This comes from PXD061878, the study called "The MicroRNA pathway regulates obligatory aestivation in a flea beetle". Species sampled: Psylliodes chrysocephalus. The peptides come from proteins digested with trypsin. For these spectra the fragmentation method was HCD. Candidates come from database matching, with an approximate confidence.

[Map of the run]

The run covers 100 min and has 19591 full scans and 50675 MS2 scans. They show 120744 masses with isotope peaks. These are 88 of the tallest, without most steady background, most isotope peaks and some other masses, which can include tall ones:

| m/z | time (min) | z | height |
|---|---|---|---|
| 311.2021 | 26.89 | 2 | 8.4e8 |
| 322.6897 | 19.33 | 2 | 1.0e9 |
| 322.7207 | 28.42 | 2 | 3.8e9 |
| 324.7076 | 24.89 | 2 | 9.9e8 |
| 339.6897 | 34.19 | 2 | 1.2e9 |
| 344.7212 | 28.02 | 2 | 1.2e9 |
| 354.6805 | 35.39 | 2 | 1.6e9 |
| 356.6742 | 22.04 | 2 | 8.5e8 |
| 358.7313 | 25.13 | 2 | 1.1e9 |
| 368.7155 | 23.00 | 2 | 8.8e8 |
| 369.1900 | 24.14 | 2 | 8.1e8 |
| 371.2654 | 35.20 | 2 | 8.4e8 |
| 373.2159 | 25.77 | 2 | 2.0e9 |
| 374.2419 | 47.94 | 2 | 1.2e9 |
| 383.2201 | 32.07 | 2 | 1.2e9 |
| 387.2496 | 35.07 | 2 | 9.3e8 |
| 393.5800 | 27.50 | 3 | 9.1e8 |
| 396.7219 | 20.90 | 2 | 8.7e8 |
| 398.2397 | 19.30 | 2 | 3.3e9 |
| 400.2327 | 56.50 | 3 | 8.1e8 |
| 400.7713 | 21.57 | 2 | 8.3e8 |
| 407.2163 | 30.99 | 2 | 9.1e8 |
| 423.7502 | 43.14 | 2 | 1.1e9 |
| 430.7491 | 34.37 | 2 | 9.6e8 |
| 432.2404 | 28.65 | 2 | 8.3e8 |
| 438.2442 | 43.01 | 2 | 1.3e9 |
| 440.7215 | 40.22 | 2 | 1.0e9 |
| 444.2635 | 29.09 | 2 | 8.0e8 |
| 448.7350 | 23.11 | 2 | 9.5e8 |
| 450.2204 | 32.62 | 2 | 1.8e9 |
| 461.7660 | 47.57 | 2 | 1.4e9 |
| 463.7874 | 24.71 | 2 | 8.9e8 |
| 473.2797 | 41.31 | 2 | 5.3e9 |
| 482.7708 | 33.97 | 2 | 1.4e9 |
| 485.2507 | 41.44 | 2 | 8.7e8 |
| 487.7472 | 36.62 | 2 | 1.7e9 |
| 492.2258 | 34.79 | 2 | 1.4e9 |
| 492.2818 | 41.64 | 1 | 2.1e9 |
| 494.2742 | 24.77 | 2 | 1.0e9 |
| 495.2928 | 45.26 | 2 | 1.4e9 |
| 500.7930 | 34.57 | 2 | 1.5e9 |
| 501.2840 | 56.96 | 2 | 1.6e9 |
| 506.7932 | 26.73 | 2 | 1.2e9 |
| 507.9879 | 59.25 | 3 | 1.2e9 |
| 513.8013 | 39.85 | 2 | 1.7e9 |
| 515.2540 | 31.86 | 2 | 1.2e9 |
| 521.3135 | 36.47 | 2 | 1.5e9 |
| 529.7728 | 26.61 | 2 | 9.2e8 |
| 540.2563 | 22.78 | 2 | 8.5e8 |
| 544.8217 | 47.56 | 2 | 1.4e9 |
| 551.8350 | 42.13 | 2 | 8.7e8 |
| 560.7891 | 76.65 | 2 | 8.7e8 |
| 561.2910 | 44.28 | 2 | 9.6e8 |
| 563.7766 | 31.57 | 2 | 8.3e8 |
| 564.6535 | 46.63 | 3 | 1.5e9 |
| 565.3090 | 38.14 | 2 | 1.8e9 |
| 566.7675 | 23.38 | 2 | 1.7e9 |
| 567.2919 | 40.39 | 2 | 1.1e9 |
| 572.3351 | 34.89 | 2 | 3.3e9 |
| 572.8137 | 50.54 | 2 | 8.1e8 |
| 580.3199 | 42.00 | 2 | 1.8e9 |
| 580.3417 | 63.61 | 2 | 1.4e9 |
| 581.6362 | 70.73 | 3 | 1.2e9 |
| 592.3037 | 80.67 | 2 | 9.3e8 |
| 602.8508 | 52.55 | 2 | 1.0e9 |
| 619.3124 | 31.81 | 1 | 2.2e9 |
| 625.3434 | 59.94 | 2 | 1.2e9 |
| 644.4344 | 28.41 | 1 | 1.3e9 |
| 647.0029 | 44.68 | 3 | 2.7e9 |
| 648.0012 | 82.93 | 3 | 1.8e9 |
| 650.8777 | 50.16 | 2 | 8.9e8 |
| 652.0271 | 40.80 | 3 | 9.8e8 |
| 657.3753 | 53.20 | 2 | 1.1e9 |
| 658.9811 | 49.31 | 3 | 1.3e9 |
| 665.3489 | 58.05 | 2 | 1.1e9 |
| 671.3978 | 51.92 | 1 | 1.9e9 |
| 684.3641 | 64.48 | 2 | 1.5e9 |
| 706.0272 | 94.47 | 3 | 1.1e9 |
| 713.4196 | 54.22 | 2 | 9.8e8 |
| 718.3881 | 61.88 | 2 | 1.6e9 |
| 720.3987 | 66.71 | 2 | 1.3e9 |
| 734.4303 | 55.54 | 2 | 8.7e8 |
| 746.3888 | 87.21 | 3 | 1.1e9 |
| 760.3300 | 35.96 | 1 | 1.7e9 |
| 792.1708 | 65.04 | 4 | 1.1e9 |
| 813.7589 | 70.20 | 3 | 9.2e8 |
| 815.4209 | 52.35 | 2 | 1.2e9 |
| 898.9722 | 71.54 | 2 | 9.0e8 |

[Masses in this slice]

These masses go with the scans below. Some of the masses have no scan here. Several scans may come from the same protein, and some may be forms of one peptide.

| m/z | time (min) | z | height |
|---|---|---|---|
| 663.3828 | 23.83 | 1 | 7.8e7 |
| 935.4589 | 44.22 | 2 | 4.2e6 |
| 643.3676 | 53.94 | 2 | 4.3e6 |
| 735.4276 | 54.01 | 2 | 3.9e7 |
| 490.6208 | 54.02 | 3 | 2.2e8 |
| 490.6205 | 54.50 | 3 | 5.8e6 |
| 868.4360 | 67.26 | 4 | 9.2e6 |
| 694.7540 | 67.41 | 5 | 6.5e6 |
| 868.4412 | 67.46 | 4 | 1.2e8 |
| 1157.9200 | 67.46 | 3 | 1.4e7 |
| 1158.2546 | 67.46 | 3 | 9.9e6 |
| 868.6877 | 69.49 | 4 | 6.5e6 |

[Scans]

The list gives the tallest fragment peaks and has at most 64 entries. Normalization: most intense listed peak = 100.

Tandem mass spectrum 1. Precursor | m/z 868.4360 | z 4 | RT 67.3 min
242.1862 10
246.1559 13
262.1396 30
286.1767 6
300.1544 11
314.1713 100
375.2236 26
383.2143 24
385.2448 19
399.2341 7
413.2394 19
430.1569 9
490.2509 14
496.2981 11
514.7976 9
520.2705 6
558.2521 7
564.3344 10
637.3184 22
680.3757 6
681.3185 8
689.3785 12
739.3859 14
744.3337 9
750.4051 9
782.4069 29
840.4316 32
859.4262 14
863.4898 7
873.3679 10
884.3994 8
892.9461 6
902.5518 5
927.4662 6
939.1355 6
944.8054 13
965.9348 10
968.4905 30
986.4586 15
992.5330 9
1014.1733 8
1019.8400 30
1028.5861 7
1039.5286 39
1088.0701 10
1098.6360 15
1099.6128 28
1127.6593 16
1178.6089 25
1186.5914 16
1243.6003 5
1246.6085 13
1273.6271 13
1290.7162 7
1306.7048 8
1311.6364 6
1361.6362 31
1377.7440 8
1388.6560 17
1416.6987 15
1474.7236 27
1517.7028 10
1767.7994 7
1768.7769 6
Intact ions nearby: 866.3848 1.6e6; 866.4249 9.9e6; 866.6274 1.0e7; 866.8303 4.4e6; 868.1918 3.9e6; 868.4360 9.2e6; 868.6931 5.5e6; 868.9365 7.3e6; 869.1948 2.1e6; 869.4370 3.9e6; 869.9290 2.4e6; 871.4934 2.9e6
What each peak is:
- y2, 246.1559
- a3, 286.1767
- internal AEV, 300.1544
- b3, 314.1713
- y3, 383.2143
- a4, 385.2448
- b4, 413.2394
- y4, 496.2981
- y9^2+, 520.2705
- y11^2+, 637.3184
- y6, 739.3859
- y7, 840.4316
- y15^2+, 884.3994
- y24^3+, 944.8054
- y16^2+, 965.9348
- y8, 968.4905
- y9, 1039.5286
- b10, 1099.6128
- y10, 1186.5914
- b22-17^2+, 1243.6003
- y11, 1273.6271
- y22^2+, 1311.6364
- y12, 1388.6560
- y24^2+, 1416.6987
- y13, 1517.7028
- y15, 1767.7994
Potential peptides:
* IAEVPQ[Deamidated]PIHLQTLVYSYEDSFAQTNEIHAR - 0.55
* IAEVPQPIHLQTLVYSYEDSFAQTNEIHAR selected as M+1 - 0.30
* IAEVPQPIHLQ[Deamidated]TLVYSYEDSFAQTNEIHAR - 0.05
Deamidation and a 13C precursor both add about 1 Da.

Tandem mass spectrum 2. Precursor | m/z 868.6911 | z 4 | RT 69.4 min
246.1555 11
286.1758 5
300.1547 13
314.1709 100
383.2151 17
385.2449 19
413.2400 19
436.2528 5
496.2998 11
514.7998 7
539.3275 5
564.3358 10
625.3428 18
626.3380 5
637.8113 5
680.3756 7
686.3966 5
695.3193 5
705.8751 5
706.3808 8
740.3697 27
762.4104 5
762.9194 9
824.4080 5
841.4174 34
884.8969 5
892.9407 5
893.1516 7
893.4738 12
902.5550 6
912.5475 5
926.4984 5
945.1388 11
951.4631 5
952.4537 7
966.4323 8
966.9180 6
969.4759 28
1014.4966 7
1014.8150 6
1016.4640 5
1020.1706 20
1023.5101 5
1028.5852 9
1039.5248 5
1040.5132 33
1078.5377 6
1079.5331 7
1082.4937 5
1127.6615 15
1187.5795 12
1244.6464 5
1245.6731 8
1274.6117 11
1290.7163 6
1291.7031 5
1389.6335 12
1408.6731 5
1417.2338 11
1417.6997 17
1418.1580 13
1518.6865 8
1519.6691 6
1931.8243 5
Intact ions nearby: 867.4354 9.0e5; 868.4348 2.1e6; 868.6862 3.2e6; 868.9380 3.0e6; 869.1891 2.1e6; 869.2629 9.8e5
What each peak is:
- y2, 246.1555
- a3, 286.1758
- internal AEV, 300.1547
- b3, 314.1709
- y3, 383.2151
- a4, 385.2449
- b4, 413.2400
- internal PQPI, 436.2528
- y4, 496.2998
- y5, 625.3428
- y11^2+, 637.8113
- internal PQPIHL, 686.3966
- y12^2+, 695.3193
- y6, 740.3697
- y7, 841.4174
- y15^2+, 884.8969
- y24^3+, 945.1388
- y8-18, 951.4631
- y8-17, 952.4537
- y16^2+, 966.4323
- y8, 969.4759
- y26^3+, 1020.1706
- y9, 1040.5132
- y10, 1187.5795
- y11, 1274.6117
- y12, 1389.6335
- y24-17^2+, 1408.6731
- y13, 1518.6865
- y16, 1931.8243
Potential peptides:
* IAEVPQPIHLQTLVYSYEDSFAQTN[Deamidated]EIHAR selected as M+1 - 0.90

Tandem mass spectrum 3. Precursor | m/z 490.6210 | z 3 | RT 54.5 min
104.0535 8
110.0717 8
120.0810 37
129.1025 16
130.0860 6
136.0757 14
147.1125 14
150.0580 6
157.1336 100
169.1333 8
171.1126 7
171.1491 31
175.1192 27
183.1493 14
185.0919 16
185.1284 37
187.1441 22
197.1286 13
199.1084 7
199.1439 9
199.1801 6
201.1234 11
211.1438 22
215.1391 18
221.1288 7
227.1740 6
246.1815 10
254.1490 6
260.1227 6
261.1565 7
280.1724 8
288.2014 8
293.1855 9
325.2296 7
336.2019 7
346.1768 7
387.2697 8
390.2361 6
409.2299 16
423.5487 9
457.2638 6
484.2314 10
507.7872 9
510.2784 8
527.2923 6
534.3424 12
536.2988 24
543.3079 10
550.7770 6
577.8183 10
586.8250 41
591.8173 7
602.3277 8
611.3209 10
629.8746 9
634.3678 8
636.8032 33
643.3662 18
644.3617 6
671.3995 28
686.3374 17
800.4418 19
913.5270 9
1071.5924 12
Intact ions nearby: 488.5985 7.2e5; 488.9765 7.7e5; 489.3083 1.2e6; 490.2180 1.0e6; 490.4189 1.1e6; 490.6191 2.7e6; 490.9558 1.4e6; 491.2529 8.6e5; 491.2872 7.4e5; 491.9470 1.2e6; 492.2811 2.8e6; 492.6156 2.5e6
What each peak is:
- H immonium, 110.0717
- F immonium, 120.0810
- a2, 157.1336
- y1, 175.1192
- b2, 185.1284
- internal LT-28, 187.1441
- internal LT-18, 197.1286
- internal IL-28, 199.1801
- internal LT, 215.1391
- internal IL, 227.1740
- internal TGT, 260.1227
- y2, 288.2014
- y5^2+, 336.2019
- y3, 387.2697
- y7^2+, 457.2638
- y8^2+, 507.7872
- y9-18^2+, 527.2923
- y4, 534.3424
- y9^2+, 536.2988
- y10-18^2+, 577.8183
- y10^2+, 586.8250
- y11-18^2+, 634.3678
- y11^2+, 643.3662
- y5, 671.3995
- y6, 800.4418
- y7, 913.5270
- y9, 1071.5924
Potential peptides:
* AILTGTLEHFVIR - 0.99

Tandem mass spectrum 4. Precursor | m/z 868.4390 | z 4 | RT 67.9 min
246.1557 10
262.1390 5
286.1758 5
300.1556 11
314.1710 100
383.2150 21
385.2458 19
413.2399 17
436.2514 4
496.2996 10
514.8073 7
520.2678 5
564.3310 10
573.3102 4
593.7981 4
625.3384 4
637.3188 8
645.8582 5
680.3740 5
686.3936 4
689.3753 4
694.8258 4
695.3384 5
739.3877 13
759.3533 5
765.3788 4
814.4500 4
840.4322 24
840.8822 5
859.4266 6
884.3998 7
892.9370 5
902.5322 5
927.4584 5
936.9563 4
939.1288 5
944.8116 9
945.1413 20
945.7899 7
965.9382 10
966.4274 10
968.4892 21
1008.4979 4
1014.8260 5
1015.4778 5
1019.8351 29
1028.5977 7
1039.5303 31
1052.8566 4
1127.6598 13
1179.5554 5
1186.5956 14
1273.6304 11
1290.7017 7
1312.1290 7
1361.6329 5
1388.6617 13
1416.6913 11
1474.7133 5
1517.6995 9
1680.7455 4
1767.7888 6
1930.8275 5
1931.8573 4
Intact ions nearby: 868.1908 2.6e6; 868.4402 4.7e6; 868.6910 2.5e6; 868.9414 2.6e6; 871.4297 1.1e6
What each peak is:
- y2, 246.1557
- a3, 286.1758
- internal AEV, 300.1556
- b3, 314.1710
- y3, 383.2150
- a4, 385.2458
- b4, 413.2399
- y4, 496.2996
- y9^2+, 520.2678
- internal PQPIH, 573.3102
- y10^2+, 593.7981
- y5, 625.3384
- y11^2+, 637.3188
- internal PQPIHL, 686.3936
- y12^2+, 694.8258
- y6, 739.3877
- y13^2+, 759.3533
- y7, 840.4322
- y14^2+, 840.8822
- y15^2+, 884.3998
- y24^3+, 944.8116
- y24^3+ iso1, 945.1413
- y16^2+, 965.9382
- y8, 968.4892
- y17^2+, 1015.4778
- y26^3+, 1019.8351
- y9, 1039.5303
- y27^3+, 1052.8566
- y10, 1186.5956
- y11, 1273.6304
- y12, 1388.6617
- y24^2+, 1416.6913
- y13, 1517.6995
- y14, 1680.7455
- y15, 1767.7888
Potential peptides:
* IAEVPQPIHLQTLVYSYEDSFAQTNEIHAR selected as M+1 - 0.80
* IAEVPQPIHLQ[Deamidated]TLVYSYEDSFAQTNEIHAR - 0.05
Deamidation and a 13C precursor both add about 1 Da.

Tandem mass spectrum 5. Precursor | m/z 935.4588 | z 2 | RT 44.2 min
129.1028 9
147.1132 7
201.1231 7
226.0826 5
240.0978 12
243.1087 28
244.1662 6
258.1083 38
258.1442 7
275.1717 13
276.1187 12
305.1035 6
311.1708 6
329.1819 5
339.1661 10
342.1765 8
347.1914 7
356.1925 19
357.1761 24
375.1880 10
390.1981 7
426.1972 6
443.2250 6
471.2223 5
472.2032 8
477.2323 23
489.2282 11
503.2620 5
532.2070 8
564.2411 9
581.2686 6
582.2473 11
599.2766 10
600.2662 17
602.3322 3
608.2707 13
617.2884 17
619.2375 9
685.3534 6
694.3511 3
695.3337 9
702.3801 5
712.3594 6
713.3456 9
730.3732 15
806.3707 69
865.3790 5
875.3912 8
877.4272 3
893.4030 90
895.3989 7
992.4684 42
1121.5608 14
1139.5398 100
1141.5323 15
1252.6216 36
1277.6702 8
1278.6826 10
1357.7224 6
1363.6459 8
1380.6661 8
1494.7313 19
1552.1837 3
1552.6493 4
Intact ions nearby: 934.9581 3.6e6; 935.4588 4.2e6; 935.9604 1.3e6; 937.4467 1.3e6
What each peak is:
- y1-18, 129.1028
- y1, 147.1132
- internal TV, 201.1231
- internal NQ, 243.1087
- b3-18, 258.1083
- y2-17, 258.1442
- y2, 275.1717
- b3, 276.1187
- internal VNQ, 342.1765
- a4, 347.1914
- internal NQI, 356.1925
- b4-18, 357.1761
- b4, 375.1880
- y3, 390.1981
- internal TVNQ, 443.2250
- b5-18, 471.2223
- b5-17, 472.2032
- y4, 477.2323
- b5, 489.2282
- internal NQIF, 503.2620
- internal PTMSD, 532.2070
- b6-18, 599.2766
- b6-17, 600.2662
- y5, 608.2707
- b6, 617.2884
- a7, 702.3801
- b7-18, 712.3594
- b7-17, 713.3456
- b7, 730.3732
- y7, 806.3707
- y8-18, 875.3912
- y8, 893.4030
- y9, 992.4684
- y10, 1139.5398
- y11, 1252.6216
- y12-17, 1363.6459
- y13, 1494.7313
Potential peptides:
* SSTVNQIFVSPTMSDQK selected as M+1 - 0.99

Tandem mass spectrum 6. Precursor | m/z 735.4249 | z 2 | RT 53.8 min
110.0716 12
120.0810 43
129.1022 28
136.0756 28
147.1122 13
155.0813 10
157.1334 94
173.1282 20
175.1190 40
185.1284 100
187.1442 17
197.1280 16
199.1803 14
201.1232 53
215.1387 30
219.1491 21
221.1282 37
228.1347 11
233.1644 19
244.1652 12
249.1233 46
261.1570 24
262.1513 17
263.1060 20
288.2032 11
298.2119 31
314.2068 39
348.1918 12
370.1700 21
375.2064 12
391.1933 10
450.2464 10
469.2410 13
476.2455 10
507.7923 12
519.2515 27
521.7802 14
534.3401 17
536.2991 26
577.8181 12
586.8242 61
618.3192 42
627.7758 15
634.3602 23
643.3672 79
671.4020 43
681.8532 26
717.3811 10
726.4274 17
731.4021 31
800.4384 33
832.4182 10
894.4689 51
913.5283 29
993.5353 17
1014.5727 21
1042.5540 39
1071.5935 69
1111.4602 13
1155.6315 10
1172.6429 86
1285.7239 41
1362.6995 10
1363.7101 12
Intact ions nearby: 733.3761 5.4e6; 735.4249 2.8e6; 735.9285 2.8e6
Same neutral mass as scan 3, in a different charge state. The peaks in common include that scan's y5, y6, y7, y8^2+, y9, y9^2+, y10^2+ and y11^2+.
What each peak is:
- H immonium, 110.0716
- F immonium, 120.0810
- a2, 157.1334
- y1, 175.1190
- b2, 185.1284
- internal LT-28, 187.1442
- internal LT-18, 197.1280
- internal LT, 215.1387
- y2, 288.2032
- b3, 298.2119
- y8^2+, 507.7923
- y4, 534.3401
- y9^2+, 536.2991
- y10-18^2+, 577.8181
- y10^2+, 586.8242
- y11-18^2+, 634.3602
- y11^2+, 643.3672
- y5, 671.4020
- precursor-18^2+, 726.4274
- y6, 800.4384
- y7, 913.5283
- y8, 1014.5727
- y9, 1071.5935
- y10, 1172.6429
- y11, 1285.7239
Potential peptides:
* AILTGTLEHFVIR - 0.99

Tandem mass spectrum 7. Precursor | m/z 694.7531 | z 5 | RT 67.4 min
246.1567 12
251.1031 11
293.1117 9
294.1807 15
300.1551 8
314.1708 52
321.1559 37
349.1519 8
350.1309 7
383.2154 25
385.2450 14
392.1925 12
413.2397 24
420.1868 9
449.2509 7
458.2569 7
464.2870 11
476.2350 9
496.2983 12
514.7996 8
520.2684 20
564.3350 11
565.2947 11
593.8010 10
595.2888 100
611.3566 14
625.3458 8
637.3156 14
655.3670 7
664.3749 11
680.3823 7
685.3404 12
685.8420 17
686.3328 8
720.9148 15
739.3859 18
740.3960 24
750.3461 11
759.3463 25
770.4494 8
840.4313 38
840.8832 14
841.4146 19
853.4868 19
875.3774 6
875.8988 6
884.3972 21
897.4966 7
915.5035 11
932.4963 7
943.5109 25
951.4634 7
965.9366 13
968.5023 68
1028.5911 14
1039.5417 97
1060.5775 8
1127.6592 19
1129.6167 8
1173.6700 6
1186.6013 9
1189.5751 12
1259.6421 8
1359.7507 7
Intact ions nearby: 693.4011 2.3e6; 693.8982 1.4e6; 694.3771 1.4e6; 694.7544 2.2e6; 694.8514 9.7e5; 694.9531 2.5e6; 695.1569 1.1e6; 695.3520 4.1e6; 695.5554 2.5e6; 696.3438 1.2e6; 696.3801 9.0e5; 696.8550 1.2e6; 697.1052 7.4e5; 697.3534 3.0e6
What each peak is:
- y2, 246.1567
- internal YS, 251.1031
- internal YE, 293.1117
- internal AEV, 300.1551
- b3, 314.1708
- y3, 383.2154
- a4, 385.2450
- b4, 413.2397
- y8-17^2+, 476.2350
- y4, 496.2983
- y9^2+, 520.2684
- y10^2+, 593.8010
- y5, 625.3458
- y11^2+, 637.3156
- b12-18^2+, 655.3670
- b12^2+, 664.3749
- b13^2+, 720.9148
- y6, 739.3859
- y13-18^2+, 750.3461
- y13^2+, 759.3463
- b14^2+, 770.4494
- y7, 840.4313
- y14^2+, 840.8832
- y15-17^2+, 875.8988
- y15^2+, 884.3972
- y8-17, 951.4634
- y16^2+, 965.9366
- y8, 968.5023
- y9, 1039.5417
- y10, 1186.6013
Potential peptides:
* IAEVPQPIHLQTLVYSYEDSFAQTNEIHAR - 0.99
Apparently also in the isolation window: GAGYADLEFGIFK, 2+, precursor 694.35. Ions: y2 294.1807, b4 349.1519, b5 420.1868, y4 464.2870, y5 611.3566, y6 740.3960, y7 853.4868

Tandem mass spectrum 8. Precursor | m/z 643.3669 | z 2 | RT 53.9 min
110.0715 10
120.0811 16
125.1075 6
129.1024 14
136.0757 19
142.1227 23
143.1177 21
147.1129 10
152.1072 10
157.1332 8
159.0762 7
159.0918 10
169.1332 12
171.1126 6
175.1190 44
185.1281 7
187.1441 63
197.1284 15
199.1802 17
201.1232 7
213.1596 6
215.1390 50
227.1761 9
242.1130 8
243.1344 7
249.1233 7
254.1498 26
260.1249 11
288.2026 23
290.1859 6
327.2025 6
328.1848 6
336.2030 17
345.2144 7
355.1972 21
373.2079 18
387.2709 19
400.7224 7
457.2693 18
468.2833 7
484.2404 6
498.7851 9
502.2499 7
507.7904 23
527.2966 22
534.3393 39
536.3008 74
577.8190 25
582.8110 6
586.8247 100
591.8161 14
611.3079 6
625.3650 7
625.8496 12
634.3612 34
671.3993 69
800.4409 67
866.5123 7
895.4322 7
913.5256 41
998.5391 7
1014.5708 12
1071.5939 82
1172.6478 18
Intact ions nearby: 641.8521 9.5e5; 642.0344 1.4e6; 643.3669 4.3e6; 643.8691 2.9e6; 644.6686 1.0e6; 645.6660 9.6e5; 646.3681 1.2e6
Compared with scan 6, the neutral mass is about 184.12 Da lighter. Recurring here: scan 6's y6, y7, y8, y8^2+, y9, y9^2+, y10 and y10^2+.
What each peak is:
- H immonium, 110.0715
- F immonium, 120.0811
- internal TG, 159.0762
- y1, 175.1190
- a2, 187.1441
- b2-18, 197.1284
- internal VI, 213.1596
- b2, 215.1390
- internal TGT-18, 242.1130
- internal LE, 243.1344
- b3-18, 254.1498
- internal TGT, 260.1249
- y2, 288.2026
- y5^2+, 336.2030
- a4, 345.2144
- b4-18, 355.1972
- b4, 373.2079
- y3, 387.2709
- y6^2+, 400.7224
- y7^2+, 457.2693
- b5-18, 468.2833
- y8-18^2+, 498.7851
- y8^2+, 507.7904
- y9-18^2+, 527.2966
- y4, 534.3393
- y9^2+, 536.3008
- y10-18^2+, 577.8190
- y10^2+, 586.8247
- precursor-18^2+, 634.3612
- y5, 671.3993
- y6, 800.4409
- y7, 913.5256
- b9, 998.5391
- y8, 1014.5708
- y9, 1071.5939
- y10, 1172.6478
Potential peptides:
* LTGTLEHFVIR - 0.99

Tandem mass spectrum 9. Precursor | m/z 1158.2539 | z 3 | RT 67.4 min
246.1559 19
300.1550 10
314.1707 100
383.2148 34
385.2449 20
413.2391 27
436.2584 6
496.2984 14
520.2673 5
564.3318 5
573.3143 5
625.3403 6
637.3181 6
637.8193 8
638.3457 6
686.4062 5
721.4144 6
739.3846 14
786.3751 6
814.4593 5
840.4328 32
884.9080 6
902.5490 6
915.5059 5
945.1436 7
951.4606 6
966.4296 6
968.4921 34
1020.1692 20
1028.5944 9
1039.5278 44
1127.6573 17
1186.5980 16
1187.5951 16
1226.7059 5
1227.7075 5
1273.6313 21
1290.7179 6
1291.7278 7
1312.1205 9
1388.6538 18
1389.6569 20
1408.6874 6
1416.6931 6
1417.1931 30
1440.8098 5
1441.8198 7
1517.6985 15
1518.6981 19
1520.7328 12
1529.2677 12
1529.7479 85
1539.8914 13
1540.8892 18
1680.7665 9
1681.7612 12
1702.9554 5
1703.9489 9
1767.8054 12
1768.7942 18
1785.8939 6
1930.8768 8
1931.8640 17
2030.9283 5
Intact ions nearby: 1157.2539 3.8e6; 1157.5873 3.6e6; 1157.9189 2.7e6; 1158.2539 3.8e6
What each peak is:
- y2, 246.1559
- internal AEV, 300.1550
- b3, 314.1707
- y3, 383.2148
- a4, 385.2449
- b4, 413.2391
- internal PQPI, 436.2584
- y4, 496.2984
- y9^2+, 520.2673
- internal PQPIH, 573.3143
- y5, 625.3403
- y11^2+, 637.3181
- y11^2+ iso1, 637.8193
- b6, 638.3457
- y6, 739.3846
- y7, 840.4328
- y8-17, 951.4606
- y8, 968.4921
- y9, 1039.5278
- y10, 1186.5980
- y10 iso1, 1187.5951
- y11, 1273.6313
- y12, 1388.6538
- y12 iso1, 1389.6569
- y24^2+, 1416.6931
- y24^2+ iso1, 1417.1931
- b13, 1440.8098
- b13 iso1, 1441.8198
- y13, 1517.6985
- y13 iso1, 1518.6981
- y26-17^2+, 1520.7328
- y26^2+, 1529.2677
- b14, 1539.8914
- b14 iso1, 1540.8892
- y14, 1680.7665
- y14 iso1, 1681.7612
- b15, 1702.9554
- b15 iso1, 1703.9489
- y15, 1767.8054
- y15 iso1, 1768.7942
Potential peptides:
* IAEVPQPIHLQTLVYSYEDSFAQTNEIHAR selected as M+3 - 0.80
* IAEVPQPIHLQ[Deamidated]TLVYSYEDSFAQTNEIHAR selected as M+2 - 0.15
Deamidation and a 13C precursor both add about 1 Da.

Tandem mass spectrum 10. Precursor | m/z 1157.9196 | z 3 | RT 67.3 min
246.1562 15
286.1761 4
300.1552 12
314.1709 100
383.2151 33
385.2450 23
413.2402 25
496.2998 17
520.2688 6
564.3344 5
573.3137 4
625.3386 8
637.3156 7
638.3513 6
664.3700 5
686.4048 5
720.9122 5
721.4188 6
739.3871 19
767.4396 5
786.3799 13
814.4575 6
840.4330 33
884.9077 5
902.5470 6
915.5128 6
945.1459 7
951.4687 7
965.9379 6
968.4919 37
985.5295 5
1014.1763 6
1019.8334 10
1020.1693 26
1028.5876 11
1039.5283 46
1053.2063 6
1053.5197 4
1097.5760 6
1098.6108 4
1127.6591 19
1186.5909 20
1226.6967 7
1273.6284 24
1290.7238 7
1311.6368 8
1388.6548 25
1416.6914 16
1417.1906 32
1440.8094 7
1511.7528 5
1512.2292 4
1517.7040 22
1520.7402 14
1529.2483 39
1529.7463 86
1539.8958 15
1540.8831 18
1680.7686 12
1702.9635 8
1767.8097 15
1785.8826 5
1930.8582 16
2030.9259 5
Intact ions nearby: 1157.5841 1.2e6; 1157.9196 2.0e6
What each peak is:
- y2, 246.1562
- a3, 286.1761
- internal AEV, 300.1552
- b3, 314.1709
- y3, 383.2151
- a4, 385.2450
- b4, 413.2402
- y4, 496.2998
- y9^2+, 520.2688
- internal PQPIH, 573.3137
- y5, 625.3386
- y11^2+, 637.3156
- b6, 638.3513
- b12^2+, 664.3700
- b13^2+, 720.9122
- b13^2+ iso1, 721.4188
- y6, 739.3871
- y7, 840.4330
- y8-17, 951.4687
- y16^2+, 965.9379
- y8, 968.4919
- b9, 985.5295
- y9, 1039.5283
- b10, 1098.6108
- y10, 1186.5909
- b11, 1226.6967
- y11, 1273.6284
- y22^2+, 1311.6368
- y12, 1388.6548
- y24^2+, 1416.6914
- y24^2+ iso1, 1417.1906
- b13, 1440.8094
- y13, 1517.7040
- y26-17^2+, 1520.7402
- y26^2+, 1529.2483
- y26^2+ iso1, 1529.7463
- b14, 1539.8958
- y14, 1680.7686
- b15, 1702.9635
- y15, 1767.8097
- y16, 1930.8582
Potential peptides:
* IAEVPQPIHLQTLVYSYEDSFAQTNEIHAR selected as M+2 - 0.99

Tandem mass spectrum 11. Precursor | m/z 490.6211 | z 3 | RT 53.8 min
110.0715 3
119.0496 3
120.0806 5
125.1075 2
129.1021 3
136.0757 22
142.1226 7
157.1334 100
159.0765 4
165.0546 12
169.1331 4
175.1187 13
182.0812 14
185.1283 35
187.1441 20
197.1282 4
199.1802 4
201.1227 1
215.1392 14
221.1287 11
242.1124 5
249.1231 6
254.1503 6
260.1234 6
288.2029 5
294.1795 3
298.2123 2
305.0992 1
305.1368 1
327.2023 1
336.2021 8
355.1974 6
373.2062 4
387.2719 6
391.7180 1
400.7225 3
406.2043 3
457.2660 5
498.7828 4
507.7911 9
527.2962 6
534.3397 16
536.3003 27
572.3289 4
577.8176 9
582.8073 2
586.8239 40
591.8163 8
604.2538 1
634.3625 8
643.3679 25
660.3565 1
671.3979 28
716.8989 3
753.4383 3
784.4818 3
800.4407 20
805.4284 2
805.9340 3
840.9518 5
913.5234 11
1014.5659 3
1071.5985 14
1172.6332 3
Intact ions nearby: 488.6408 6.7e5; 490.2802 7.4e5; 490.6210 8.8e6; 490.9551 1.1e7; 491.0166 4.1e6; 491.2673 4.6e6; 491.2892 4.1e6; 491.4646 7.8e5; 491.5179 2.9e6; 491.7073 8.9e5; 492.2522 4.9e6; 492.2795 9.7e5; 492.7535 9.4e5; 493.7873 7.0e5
The same precursor as scan 3. Recurring here: scan 3's y6, y7, y7^2+, y8^2+, y9, y9^2+, y10^2+ and y11^2+.
What each peak is:
- H immonium, 110.0715
- F immonium, 120.0806
- a2, 157.1334
- internal TG, 159.0765
- y1, 175.1187
- b2, 185.1283
- internal LT-28, 187.1441
- internal LT-18, 197.1282
- internal LT, 215.1392
- internal TGT-18, 242.1124
- internal TGT, 260.1234
- y2, 288.2029
- b3, 298.2123
- y5^2+, 336.2021
- internal LTGT, 373.2062
- y3, 387.2719
- y6-18^2+, 391.7180
- y6^2+, 400.7225
- y7^2+, 457.2660
- y8-18^2+, 498.7828
- y8^2+, 507.7911
- y9-18^2+, 527.2962
- y4, 534.3397
- y9^2+, 536.3003
- y10-18^2+, 577.8176
- y10^2+, 586.8239
- y11-18^2+, 634.3625
- y11^2+, 643.3679
- y5, 671.3979
- y6, 800.4407
- y7, 913.5234
- y8, 1014.5659
- y9, 1071.5985
- y10, 1172.6332
Potential peptides:
* AILTGTLEHFVIR - 0.99

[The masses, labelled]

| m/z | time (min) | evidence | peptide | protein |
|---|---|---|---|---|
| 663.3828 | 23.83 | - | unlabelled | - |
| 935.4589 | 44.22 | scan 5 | SSTVNQIFVSPTMSDQK selected as M+1 | Vitellogenin (A0A9P0GB72) |
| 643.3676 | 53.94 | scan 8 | LTGTLEHFVIR | Vitellogenin (A0A9P0GB72) |
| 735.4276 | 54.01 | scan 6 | AILTGTLEHFVIR | Vitellogenin (A0A9P0GB72) |
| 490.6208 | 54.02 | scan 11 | AILTGTLEHFVIR | Vitellogenin (A0A9P0GB72) |
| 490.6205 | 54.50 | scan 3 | AILTGTLEHFVIR | Vitellogenin (A0A9P0GB72) |
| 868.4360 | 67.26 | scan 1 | IAEVPQ[Deamidated]PIHLQTLVYSYEDSFAQTNEIHAR (uncertain) | Vitellogenin (A0A9P0GB72) |
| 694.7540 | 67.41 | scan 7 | IAEVPQPIHLQTLVYSYEDSFAQTNEIHAR | Vitellogenin (A0A9P0GB72) |
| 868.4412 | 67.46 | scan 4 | IAEVPQPIHLQTLVYSYEDSFAQTNEIHAR selected as M+1 (uncertain) | Vitellogenin (A0A9P0GB72) |
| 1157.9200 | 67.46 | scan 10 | IAEVPQPIHLQTLVYSYEDSFAQTNEIHAR selected as M+2 | Vitellogenin (A0A9P0GB72) |
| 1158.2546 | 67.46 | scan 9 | IAEVPQPIHLQTLVYSYEDSFAQTNEIHAR selected as M+3 (uncertain) | Vitellogenin (A0A9P0GB72) |
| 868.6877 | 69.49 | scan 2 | IAEVPQPIHLQTLVYSYEDSFAQTN[Deamidated]EIHAR selected as M+1 | Vitellogenin (A0A9P0GB72) |

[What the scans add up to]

- Scans 1, 2, 3, 4, 5, 6, 7, 8, 9, 10 and 11: 4 peptides of Vitellogenin (PSYICH_LOCUS4678, A0A9P0GB72). These scans cover residues 258-270, 272-288 and 310-339 of its 1793 residues.